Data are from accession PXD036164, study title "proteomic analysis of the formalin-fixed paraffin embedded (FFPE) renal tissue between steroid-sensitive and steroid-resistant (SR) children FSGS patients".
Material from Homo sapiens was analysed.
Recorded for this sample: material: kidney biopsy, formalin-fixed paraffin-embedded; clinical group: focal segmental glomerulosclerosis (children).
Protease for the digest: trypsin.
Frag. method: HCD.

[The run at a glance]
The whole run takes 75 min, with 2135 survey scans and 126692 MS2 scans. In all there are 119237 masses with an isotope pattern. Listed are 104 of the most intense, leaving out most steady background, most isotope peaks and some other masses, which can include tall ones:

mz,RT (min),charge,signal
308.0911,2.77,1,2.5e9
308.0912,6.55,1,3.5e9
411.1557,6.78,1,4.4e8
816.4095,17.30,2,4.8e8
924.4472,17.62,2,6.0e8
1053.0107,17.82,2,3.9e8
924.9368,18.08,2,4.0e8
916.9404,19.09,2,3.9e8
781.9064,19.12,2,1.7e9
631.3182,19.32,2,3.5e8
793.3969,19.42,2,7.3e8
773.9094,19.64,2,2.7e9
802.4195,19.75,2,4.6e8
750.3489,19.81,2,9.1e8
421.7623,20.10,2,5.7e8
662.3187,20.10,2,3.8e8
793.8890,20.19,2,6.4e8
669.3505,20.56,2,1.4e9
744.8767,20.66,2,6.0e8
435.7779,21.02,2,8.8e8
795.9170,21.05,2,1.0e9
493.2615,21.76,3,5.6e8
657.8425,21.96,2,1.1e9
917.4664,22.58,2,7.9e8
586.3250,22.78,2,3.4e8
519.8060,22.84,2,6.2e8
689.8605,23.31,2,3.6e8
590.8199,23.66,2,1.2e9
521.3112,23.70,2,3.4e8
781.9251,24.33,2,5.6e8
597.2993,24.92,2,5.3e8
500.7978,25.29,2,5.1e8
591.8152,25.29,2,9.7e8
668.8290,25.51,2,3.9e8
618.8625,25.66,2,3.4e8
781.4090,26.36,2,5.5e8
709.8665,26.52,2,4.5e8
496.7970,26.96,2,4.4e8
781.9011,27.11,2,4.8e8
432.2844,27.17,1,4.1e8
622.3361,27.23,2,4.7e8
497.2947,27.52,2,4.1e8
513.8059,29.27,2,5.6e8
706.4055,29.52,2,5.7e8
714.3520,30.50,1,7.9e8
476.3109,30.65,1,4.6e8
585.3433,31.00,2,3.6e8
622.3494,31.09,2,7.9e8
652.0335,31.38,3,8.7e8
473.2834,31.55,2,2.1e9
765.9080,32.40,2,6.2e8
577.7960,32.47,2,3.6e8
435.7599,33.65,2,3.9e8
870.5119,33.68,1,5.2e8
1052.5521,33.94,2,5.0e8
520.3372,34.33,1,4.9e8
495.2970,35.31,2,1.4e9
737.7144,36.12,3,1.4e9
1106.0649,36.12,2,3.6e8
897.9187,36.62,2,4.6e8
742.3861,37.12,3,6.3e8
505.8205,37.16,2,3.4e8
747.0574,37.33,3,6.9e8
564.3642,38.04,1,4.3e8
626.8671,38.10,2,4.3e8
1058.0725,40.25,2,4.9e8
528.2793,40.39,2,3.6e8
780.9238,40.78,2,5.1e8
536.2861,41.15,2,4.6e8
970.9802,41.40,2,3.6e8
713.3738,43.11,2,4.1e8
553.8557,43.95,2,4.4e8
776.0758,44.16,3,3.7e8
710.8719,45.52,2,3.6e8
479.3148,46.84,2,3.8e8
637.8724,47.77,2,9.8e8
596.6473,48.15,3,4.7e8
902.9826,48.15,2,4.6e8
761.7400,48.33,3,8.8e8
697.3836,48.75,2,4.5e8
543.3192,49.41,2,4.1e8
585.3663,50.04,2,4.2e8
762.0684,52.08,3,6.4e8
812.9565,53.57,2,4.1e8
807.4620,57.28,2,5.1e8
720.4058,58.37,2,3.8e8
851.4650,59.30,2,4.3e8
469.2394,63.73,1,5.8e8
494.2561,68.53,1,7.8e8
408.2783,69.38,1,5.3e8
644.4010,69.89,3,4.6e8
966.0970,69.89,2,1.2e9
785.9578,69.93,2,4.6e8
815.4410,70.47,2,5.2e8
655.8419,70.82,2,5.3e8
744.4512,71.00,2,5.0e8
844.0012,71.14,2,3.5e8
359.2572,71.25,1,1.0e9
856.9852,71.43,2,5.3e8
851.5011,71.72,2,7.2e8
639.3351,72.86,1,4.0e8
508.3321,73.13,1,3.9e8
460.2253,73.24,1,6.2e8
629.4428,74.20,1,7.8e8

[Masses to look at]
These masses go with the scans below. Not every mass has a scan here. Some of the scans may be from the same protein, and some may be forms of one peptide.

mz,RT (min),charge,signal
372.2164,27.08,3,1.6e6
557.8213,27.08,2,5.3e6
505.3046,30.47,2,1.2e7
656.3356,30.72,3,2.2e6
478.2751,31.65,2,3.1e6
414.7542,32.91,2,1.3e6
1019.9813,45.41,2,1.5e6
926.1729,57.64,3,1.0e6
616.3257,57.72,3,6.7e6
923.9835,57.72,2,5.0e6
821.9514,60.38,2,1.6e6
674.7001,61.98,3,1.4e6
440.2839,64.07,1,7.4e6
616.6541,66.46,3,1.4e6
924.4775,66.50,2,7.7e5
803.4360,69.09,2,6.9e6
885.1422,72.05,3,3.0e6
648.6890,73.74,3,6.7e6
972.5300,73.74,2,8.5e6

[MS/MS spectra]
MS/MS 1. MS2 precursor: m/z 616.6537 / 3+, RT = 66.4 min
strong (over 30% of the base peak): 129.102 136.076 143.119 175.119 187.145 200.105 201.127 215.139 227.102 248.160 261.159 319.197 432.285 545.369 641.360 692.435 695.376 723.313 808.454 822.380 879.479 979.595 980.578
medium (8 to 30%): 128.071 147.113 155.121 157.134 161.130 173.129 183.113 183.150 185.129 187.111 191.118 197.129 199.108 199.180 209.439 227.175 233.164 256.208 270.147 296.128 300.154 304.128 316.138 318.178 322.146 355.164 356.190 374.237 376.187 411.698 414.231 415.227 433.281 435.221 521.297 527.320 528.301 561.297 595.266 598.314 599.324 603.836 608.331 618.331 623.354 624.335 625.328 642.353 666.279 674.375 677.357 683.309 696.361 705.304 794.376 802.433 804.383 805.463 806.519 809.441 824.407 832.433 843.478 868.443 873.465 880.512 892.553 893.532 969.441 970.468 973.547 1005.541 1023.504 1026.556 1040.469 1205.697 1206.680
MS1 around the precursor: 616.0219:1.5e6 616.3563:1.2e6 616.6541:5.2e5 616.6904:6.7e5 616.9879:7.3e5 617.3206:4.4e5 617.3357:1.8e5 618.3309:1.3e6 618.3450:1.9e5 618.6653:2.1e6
Annotated peaks: 129.10: y1-H2O | 147.11: y1 | 261.16: y2 | 318.18: int VFA | 374.24: y3 | 411.70: b8(2+) | 435.22: int LSSF | 608.33: y5 | 618.33: y12-H2O(2+) | 666.28: b6 | 677.36: y6-H2O | 695.38: y6 | 705.30: b7-H2O | 723.31: b7 | 794.38: a8 | 808.45: y7 | 822.38: b8 | 879.48: y8 | 969.44: b9 | 1026.56: y9 | 1040.47: b10
First choice: N(+0.98)HQDVAGVFALSSFLNK, 0.95
Source protein: Lysophospholipase-like protein 1 (LYPLAL1, Q5VWZ2)

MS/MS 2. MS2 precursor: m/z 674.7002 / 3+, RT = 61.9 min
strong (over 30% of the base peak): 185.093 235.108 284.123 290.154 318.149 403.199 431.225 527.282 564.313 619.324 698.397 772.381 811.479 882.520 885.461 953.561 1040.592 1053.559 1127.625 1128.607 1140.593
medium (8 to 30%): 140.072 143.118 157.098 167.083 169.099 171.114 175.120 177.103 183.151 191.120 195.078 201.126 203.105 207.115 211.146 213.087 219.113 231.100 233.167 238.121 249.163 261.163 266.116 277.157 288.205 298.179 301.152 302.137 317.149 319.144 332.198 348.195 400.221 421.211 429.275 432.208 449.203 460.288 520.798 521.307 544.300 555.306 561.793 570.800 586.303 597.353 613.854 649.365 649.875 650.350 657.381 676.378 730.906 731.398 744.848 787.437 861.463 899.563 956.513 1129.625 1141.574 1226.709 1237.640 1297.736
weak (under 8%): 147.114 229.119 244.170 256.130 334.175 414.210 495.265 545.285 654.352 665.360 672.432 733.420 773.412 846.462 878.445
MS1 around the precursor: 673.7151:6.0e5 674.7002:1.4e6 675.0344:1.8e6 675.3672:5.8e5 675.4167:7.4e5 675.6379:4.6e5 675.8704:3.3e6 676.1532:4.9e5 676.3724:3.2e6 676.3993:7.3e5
Annotated peaks: 175.12: y1 | 203.11: a2 | 213.09: b2-H2O | 231.10: b2 | 284.12: b3-H2O | 302.14: b3 | 317.15: int SSAA | 332.20: int AFL | 348.20: int LYA | 421.21: a4 | 449.20: b4 | 460.29: y4 | 495.27: int AFLY | 520.80: y10(2+) | 555.31: y11-H2O(2+) | 564.31: y11(2+) | 597.35: y5 | 613.85: y12(2+) | 649.37: y13(2+) | 698.40: y6 | 730.91: y14(2+) | 787.44: y15(2+) | 811.48: y7 | 882.52: y8 | 953.56: y9 | 1040.59: y10 | 1127.63: y11 | 1226.71: y12 | 1297.74: y13
First choice: ETAFLYAVSSAALTHTLAR, 0.99
Source protein: Protein Wnt-9b (WNT9B, O14905)

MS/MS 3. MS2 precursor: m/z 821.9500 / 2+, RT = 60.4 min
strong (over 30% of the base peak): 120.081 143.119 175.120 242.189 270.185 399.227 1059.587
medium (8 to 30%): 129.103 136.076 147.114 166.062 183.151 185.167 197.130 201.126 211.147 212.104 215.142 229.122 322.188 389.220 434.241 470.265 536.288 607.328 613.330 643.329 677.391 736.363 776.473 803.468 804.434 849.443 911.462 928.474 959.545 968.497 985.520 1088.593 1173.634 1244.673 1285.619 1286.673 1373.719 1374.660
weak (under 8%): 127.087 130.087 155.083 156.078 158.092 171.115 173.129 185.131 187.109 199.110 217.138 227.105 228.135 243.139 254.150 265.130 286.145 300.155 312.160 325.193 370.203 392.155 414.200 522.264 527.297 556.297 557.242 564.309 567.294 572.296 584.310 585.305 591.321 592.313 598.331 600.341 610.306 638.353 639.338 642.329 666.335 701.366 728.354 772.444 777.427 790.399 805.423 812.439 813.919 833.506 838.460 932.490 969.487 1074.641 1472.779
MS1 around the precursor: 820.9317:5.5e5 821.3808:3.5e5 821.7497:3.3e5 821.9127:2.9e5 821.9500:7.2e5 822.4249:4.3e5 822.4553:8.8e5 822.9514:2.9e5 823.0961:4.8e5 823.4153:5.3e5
Annotated peaks: 120.08: Imm-F | 129.10: y1-H2O | 130.09: y1-NH3 | 143.12: a1 | 147.11: y1 | 171.12: b1 | 183.15: int PL-CO | 201.13: y2-NH3 | 211.15: int PL | 212.10: int NP | 229.12: int VE | 242.19: a2 | 270.19: b2 | 300.16: int VEA | 389.22: y4 | 399.23: b3 | 414.20: int VEAN | 470.27: b4 | 536.29: y5 | 584.31: b5 | 607.33: y6 | 736.36: y7 | 777.43: b7-NH3 | 849.44: y8 | 1059.59: y10 | 1173.63: y11 | 1244.67: y12 | 1373.72: y13 | 1472.78: y14
First choice: (+57.02)-IVEANPLLEAFGNAK, 0.90
Source protein: Unconventional myosin-VI (MYO6, Q9UM54)

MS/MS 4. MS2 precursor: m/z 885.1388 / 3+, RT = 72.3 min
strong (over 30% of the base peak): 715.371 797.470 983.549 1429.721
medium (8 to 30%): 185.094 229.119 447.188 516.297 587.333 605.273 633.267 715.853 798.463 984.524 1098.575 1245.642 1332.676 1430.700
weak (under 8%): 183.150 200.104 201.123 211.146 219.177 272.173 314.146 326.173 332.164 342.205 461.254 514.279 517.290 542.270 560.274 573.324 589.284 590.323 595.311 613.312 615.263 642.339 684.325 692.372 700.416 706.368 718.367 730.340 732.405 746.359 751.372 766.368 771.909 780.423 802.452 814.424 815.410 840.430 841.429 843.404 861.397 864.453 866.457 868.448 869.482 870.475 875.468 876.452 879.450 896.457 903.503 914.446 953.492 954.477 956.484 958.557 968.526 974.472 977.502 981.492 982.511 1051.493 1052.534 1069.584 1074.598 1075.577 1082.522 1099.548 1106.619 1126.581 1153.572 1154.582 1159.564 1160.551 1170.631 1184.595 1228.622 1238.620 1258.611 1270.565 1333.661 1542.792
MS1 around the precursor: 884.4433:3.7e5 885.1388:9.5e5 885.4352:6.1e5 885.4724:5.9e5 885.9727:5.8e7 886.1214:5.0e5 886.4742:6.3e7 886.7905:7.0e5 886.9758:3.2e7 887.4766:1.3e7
Annotated peaks: none
First choice: no reliable match

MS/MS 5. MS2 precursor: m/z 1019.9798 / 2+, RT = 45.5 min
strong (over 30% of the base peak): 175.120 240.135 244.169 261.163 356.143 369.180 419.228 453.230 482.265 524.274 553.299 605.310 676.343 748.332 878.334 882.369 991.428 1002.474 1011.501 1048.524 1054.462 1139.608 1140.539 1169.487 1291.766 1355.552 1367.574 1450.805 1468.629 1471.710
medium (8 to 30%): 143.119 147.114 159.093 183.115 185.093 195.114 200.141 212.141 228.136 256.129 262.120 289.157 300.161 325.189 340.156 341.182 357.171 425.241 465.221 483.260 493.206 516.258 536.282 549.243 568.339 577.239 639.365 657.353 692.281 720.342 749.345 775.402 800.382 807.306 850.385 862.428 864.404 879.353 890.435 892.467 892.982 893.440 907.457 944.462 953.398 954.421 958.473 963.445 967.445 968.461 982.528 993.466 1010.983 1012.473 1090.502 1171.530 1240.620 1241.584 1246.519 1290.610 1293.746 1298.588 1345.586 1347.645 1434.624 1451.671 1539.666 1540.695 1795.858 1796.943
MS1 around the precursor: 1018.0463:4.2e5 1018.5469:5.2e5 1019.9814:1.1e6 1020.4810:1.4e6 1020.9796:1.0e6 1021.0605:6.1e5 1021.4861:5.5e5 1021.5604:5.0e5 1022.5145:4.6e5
Annotated peaks: 147.11: y1 | 159.09: Imm-W | 419.23: y4 | 516.26: y9-NH3(2+) | 549.24: a5 | 577.24: b5 | 605.31: y5 | 676.34: y6 | 775.40: y7 | 800.38: y14(2+) | 807.31: b7 | 862.43: y8 | 878.33: b8 | 991.43: b9 | 1048.52: y9 | 1246.52: b11-H2O | 1345.59: b12-H2O | 1347.65: y12 | 1434.62: b13
First choice: (-17.03)-QEQAHDDAIWSVAWGTNK, 0.99
Source protein: Superkiller complex protein 8 (SKIC8, Q9GZS3)

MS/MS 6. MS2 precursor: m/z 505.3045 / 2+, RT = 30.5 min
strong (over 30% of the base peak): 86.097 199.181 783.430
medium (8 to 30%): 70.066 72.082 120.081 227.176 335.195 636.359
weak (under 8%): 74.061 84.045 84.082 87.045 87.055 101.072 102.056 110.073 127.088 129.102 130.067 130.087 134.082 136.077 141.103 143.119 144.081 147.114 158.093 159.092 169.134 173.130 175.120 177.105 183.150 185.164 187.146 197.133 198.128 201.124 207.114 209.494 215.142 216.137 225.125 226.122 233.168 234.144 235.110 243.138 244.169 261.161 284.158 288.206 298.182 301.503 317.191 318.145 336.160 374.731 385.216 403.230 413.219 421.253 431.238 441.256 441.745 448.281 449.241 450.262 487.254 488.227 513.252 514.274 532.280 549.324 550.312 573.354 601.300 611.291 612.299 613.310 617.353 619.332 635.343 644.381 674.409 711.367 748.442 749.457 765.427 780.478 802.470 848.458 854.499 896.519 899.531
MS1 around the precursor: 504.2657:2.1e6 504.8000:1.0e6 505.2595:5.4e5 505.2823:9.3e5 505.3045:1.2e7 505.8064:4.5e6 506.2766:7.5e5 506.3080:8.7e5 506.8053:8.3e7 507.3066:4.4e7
Annotated peaks: 74.06: Imm-T | 84.08: Imm-K-NH3 | 86.10: Imm-L/I | 120.08: Imm-F | 129.10: y1-H2O | 130.09: y1-NH3 | 147.11: y1 | 187.15: int TI-CO | 199.18: a2 | 207.11: int FS-CO | 215.14: int TI | 216.14: y2-H2O | 227.18: b2 | 233.17: int IF-CO | 234.14: y2 | 235.11: int FS | 261.16: int IF | 318.15: int FST-H2O | 335.20: y3 | 336.16: int FST | 448.28: y4 | 449.24: int IFST | 549.32: y5 | 619.33: y6-NH3 | 636.36: y6 | 765.43: y7-H2O | 783.43: y7 | 896.52: y8
First choice: LIFSTITSK, 0.99
Source protein: 26S proteasome regulatory subunit 6B (PSMC4, P43686)

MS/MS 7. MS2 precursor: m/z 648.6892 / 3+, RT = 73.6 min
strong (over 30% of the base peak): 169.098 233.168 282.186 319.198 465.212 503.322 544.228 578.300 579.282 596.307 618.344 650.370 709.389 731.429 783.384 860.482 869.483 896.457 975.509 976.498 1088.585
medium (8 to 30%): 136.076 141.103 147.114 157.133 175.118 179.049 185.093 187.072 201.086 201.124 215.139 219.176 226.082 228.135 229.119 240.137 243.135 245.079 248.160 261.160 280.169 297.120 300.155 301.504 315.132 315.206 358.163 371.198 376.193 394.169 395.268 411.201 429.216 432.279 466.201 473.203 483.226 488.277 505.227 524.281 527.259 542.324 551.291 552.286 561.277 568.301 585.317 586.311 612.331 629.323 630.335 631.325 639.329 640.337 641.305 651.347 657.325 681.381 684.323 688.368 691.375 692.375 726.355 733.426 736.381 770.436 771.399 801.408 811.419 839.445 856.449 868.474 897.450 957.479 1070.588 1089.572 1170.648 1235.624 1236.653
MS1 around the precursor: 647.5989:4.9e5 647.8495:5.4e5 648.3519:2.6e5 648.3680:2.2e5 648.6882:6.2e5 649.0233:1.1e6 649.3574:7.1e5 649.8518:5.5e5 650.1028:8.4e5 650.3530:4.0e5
Annotated peaks: 141.10: int AP-CO | 147.11: y1 | 169.10: int AP | 187.07: int DA | 201.12: int ID-CO | 215.14: int EI-CO | 226.08: b2-H2O | 229.12: int ID | 240.14: int APA | 243.14: int EI | 245.08: int DE | 248.16: y2 | 261.16: int IF | 297.12: b3-H2O | 300.16: int IDA | 315.13: b3 | 319.20: y3 | 358.16: int IDE | 394.17: b4-H2O | 395.27: int PAII | 432.28: y4 | 465.21: b5-H2O | 466.20: b5-NH3 | 483.23: b5 | 503.32: y5 | 505.23: int FIDE | 578.30: b6-H2O | 579.28: b6-NH3 | 596.31: b6 | 618.34: y6 | 691.38: b7-H2O | 692.38: b7-NH3 | 709.39: b7 | 731.43: y7 | 839.45: b8-NH3 | 856.45: b8 | 860.48: y8 | 957.48: y9-H2O | 975.51: y9 | 1070.59: y10-H2O | 1088.59: y10
First choice: ENAPAIIFIDEIDAIATK, 0.99
Source protein: 26S proteasome regulatory subunit 6B (PSMC4, P43686)
Further peaks fit a co-eluting peptide: VIHDNFGIVEGLMTTVHAITATQK [z=4] - 726.36: b6 | 783.38: b7 | 869.48: y8 | 1170.65: y11

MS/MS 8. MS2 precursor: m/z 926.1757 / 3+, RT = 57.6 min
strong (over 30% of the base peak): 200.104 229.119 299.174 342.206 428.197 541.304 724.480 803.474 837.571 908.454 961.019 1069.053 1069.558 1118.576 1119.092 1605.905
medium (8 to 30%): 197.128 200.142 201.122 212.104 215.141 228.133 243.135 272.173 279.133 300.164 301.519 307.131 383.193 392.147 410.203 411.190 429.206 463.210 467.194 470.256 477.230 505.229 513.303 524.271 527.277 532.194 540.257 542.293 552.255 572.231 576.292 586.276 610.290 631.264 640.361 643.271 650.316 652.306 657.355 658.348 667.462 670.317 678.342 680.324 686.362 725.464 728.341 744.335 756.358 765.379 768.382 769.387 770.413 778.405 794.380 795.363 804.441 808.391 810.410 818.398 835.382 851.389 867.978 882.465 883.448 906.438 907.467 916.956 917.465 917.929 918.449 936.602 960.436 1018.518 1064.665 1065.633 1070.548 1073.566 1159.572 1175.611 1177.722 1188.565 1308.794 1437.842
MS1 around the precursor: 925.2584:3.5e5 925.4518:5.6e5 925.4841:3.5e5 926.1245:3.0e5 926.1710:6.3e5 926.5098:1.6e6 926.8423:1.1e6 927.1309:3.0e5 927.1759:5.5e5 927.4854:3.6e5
Annotated peaks: 200.10: b2 | 299.17: b3 | 410.20: b4-H2O | 411.19: b4-NH3 | 470.26: int QVEI | 513.30: a5 | 524.27: b5-NH3 | 541.30: b5 | 640.36: b6 | 667.46: y6 | 670.32: int PAEMIQ | 724.48: y7 | 803.47: y15(2+) | 837.57: y8 | 867.98: y16(2+) | 936.60: y9 | 961.02: y18(2+) | 1018.52: y19(2+) | 1064.67: y10 | 1069.05: y20(2+) | 1069.56: y20(2+) iso1 | 1118.58: y21(2+) | 1308.79: y12 | 1437.84: y13 | 1605.91: y15
First choice: AQVEIVTDGEEPAEMIQVLGPK(+14.02)PALK, 0.75; or AQVEIVTDGEEPAEMIQVLGPKPALK(+14.02), 0.05; or something unlisted, 0.20
Same sequence; the site is what is uncertain.
Source protein: Macrophage-capping protein (CAPG, P40121), if the peptide is right

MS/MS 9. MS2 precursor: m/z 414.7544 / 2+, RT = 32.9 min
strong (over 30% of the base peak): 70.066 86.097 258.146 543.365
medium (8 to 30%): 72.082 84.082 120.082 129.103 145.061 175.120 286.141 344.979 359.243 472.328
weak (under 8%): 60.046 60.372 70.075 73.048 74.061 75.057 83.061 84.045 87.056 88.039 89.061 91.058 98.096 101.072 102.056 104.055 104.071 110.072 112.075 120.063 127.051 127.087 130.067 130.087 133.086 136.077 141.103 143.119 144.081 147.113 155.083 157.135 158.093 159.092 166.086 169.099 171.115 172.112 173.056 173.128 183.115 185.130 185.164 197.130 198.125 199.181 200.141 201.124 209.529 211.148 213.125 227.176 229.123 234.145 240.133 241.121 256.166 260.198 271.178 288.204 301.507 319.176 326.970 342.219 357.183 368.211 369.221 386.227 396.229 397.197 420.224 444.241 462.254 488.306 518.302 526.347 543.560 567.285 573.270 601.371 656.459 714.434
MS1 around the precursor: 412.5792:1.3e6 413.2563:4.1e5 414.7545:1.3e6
Annotated peaks: 86.10: Imm-L/I | 88.04: Imm-D | 145.06: a1 | 157.14: int LA-CO | 158.09: y1-NH3 | 173.06: b1 | 175.12: y1 | 185.13: int LA | 256.17: int ALA | 258.15: a2 | 271.18: y2-NH3 | 286.14: b2 | 288.20: y2 | 342.22: y3-NH3 | 357.18: b3 | 359.24: y3 | 472.33: y4 | 543.37: y5
First choice: (+57.02)-DLALAIR, 0.80; or D(+57.02)LALAIR, 0.05
Same sequence; the site is what is uncertain.
Source protein: Macrophage-capping protein (CAPG, P40121)

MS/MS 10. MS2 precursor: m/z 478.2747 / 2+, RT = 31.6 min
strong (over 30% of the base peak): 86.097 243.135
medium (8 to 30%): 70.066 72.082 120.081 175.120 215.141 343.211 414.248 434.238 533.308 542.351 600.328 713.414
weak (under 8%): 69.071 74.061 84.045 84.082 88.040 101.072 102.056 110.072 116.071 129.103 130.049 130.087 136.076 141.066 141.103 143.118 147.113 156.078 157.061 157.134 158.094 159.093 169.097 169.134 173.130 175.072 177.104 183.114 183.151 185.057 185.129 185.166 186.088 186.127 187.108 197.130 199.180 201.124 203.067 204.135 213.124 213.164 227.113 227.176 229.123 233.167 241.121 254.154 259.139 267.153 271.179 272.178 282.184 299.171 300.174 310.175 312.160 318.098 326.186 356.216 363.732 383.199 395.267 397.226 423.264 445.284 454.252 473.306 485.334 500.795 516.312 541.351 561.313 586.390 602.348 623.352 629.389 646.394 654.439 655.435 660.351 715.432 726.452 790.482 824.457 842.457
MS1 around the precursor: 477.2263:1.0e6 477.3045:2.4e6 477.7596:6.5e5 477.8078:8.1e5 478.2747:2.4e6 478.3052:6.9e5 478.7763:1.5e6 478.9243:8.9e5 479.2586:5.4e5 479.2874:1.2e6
Annotated peaks: 70.07: Imm-P | 84.05: Imm-E-H2O | 86.10: Imm-L/I | 102.06: Imm-E | 141.10: int AP-CO | 158.09: y1-NH3 | 159.09: Imm-W | 169.10: int AP | 175.12: y1 | 215.14: a2 | 243.14: b2 | 272.18: int LW-CO | 300.17: int LW | 326.19: y3-NH3 | 343.21: y3 | 356.22: b3 | 414.25: y4 | 600.33: y5 | 713.41: y6 | 842.46: y7
First choice: LELWAPAR, 0.99
Source protein: Protein Wnt-9b (WNT9B, O14905)

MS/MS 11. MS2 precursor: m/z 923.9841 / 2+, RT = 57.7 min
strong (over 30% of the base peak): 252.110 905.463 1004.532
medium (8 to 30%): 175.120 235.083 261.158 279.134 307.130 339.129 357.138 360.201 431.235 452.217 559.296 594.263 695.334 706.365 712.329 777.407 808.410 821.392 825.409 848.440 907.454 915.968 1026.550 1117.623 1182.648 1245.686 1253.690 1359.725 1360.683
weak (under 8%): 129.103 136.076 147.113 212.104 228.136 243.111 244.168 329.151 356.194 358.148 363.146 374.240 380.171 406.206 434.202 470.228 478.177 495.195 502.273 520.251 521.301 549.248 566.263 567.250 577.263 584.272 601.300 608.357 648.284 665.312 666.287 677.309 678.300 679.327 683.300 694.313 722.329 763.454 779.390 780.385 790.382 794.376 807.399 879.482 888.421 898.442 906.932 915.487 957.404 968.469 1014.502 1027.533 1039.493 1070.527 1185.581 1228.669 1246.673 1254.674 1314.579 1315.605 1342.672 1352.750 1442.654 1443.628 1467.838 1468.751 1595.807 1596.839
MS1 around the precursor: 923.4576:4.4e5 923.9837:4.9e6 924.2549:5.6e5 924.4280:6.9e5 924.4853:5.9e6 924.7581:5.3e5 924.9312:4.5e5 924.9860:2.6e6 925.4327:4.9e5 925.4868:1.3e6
Relative to scan 1, the neutral mass is about 0.99 Da lighter. The peaks in common include scan 1's y1, y2, y3, y8 and y9. Moved by the same mass: scan 1's b7 to 722.33, b8 to 821.39, b9 to 968.47, b10 to 1039.49.
Annotated peaks: 129.10: y1-H2O | 147.11: y1 | 235.08: b2-NH3 | 252.11: b2 | 261.16: y2 | 363.15: b3-NH3 | 374.24: y3 | 380.17: b3 | 478.18: b4-NH3 | 495.20: b4 | 520.25: b10(2+) | 521.30: y4 | 594.26: b5 | 648.28: b6-NH3 | 665.31: b6 | 722.33: b7 | 821.39: b8 | 879.48: y8 | 968.47: b9 | 1026.55: y9 | 1039.49: b10 | 1182.65: y11 | 1253.69: y12 | 1352.75: y13
First choice: NHQDVAGVFALSSFLNK, 0.99
Source protein: Lysophospholipase-like protein 1 (LYPLAL1, Q5VWZ2)

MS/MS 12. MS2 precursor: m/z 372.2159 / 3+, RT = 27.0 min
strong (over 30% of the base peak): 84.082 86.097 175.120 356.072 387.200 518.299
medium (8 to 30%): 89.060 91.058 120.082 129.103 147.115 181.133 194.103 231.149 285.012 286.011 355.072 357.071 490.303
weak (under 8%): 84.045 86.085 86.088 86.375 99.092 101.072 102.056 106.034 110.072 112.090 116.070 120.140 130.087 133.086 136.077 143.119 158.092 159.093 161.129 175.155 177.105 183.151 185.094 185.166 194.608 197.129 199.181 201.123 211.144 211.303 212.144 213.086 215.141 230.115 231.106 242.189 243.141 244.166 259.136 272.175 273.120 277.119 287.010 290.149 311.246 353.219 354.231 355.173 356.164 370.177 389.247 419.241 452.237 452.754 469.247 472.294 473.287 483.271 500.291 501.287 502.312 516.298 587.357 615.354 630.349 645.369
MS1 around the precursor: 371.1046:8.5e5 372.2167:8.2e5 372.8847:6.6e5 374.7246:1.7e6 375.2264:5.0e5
Annotated peaks: 84.05: Imm-E-H2O | 84.08: Imm-K-NH3 | 86.10: Imm-L/I | 102.06: Imm-E | 120.08: Imm-F | 158.09: y1-NH3 | 175.12: y1 | 183.15: int PL-CO | 185.09: int PD-CO | 194.10: y3(2+) | 211.14: int PL | 213.09: int PD | 242.19: b2 | 273.12: y2-NH3 | 277.12: int EF | 290.15: y2 | 353.22: b3-H2O | 370.18: y3-NH3 | 387.20: y3 | 490.30: a4 | 500.29: y4 | 518.30: b4 | 587.36: a5 | 615.35: b5
First choice: KIEFPLPDR, 0.99
Source protein: 26S proteasome regulatory subunit 6B (PSMC4, P43686)

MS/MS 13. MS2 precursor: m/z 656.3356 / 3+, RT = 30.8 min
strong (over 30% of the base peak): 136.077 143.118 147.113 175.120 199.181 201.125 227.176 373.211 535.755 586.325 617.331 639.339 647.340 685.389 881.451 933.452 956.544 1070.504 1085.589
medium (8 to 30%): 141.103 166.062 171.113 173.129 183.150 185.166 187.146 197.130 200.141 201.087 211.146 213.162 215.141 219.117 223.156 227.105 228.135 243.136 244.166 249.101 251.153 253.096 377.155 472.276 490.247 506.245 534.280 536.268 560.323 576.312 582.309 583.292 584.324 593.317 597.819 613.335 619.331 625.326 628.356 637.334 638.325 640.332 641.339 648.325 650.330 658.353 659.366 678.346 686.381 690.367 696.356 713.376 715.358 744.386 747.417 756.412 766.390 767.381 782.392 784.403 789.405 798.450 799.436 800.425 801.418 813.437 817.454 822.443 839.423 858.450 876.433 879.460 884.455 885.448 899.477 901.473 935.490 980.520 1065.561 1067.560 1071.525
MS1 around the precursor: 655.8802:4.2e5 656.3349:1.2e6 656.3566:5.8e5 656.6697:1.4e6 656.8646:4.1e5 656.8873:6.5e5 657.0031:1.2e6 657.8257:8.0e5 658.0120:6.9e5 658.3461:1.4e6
Annotated peaks: 166.06: b1 | 175.12: y1 | 253.10: b2 | 506.25: b5-H2O | 535.76: y11(2+) | 583.29: y12-H2O(2+) | 617.33: y6 | 619.33: b6-H2O | 637.33: b6 | 650.33: parent-H2O(3+) | 713.38: y14-H2O(2+) | 756.41: a7 | 766.39: b7-H2O | 784.40: b7 | 813.44: y16-H2O(2+) | 822.44: y16(2+) | 876.43: y9 | 901.47: y18(2+) | 933.45: y10 | 1070.50: y11
First choice: (+27.99)-HSASLIFLHGSGDSGQGLR, 0.80; or something unlisted, 0.20
Source protein: Lysophospholipase-like protein 1 (LYPLAL1, Q5VWZ2), if the peptide is right

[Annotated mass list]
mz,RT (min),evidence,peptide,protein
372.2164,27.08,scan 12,KIEFPLPDR,PSMC4
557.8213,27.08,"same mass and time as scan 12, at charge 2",KIEFPLPDR,PSMC4
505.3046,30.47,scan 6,LIFSTITSK,PSMC4
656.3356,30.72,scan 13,(+27.99)-HSASLIFLHGSGDSGQGLR (uncertain),"LYPLAL1, if the peptide is right"
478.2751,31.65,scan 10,LELWAPAR,WNT9B
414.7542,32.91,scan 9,(+57.02)-DLALAIR (site uncertain),CAPG
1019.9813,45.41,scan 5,(-17.03)-QEQAHDDAIWSVAWGTNK,SKIC8
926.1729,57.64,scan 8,AQVEIVTDGEEPAEMIQVLGPK(+14.02)PALK (uncertain),"CAPG, if the peptide is right"
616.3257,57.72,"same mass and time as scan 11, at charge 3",NHQDVAGVFALSSFLNK,LYPLAL1
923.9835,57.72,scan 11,NHQDVAGVFALSSFLNK,LYPLAL1
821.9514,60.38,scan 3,(+57.02)-IVEANPLLEAFGNAK,MYO6
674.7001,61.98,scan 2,ETAFLYAVSSAALTHTLAR,WNT9B
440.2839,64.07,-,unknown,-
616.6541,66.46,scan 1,N(+0.98)HQDVAGVFALSSFLNK,LYPLAL1
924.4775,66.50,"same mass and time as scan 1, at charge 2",N(+0.98)HQDVAGVFALSSFLNK,LYPLAL1
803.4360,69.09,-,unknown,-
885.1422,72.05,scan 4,unknown,-
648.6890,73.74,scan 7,ENAPAIIFIDEIDAIATK,PSMC4
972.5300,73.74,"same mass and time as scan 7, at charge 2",ENAPAIIFIDEIDAIATK,PSMC4

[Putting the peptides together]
- Scans 2 and 10: 2 peptides of Protein Wnt-9b (WNT9B, O14905). These scans cover residues 115-133 and 259-266 of its 357 residues.
- Scans 6, 7 and 12: 3 peptides of 26S proteasome regulatory subunit 6B (PSMC4, P43686). These scans cover residues 256-273, 330-338 and 343-351 of its 418 residues.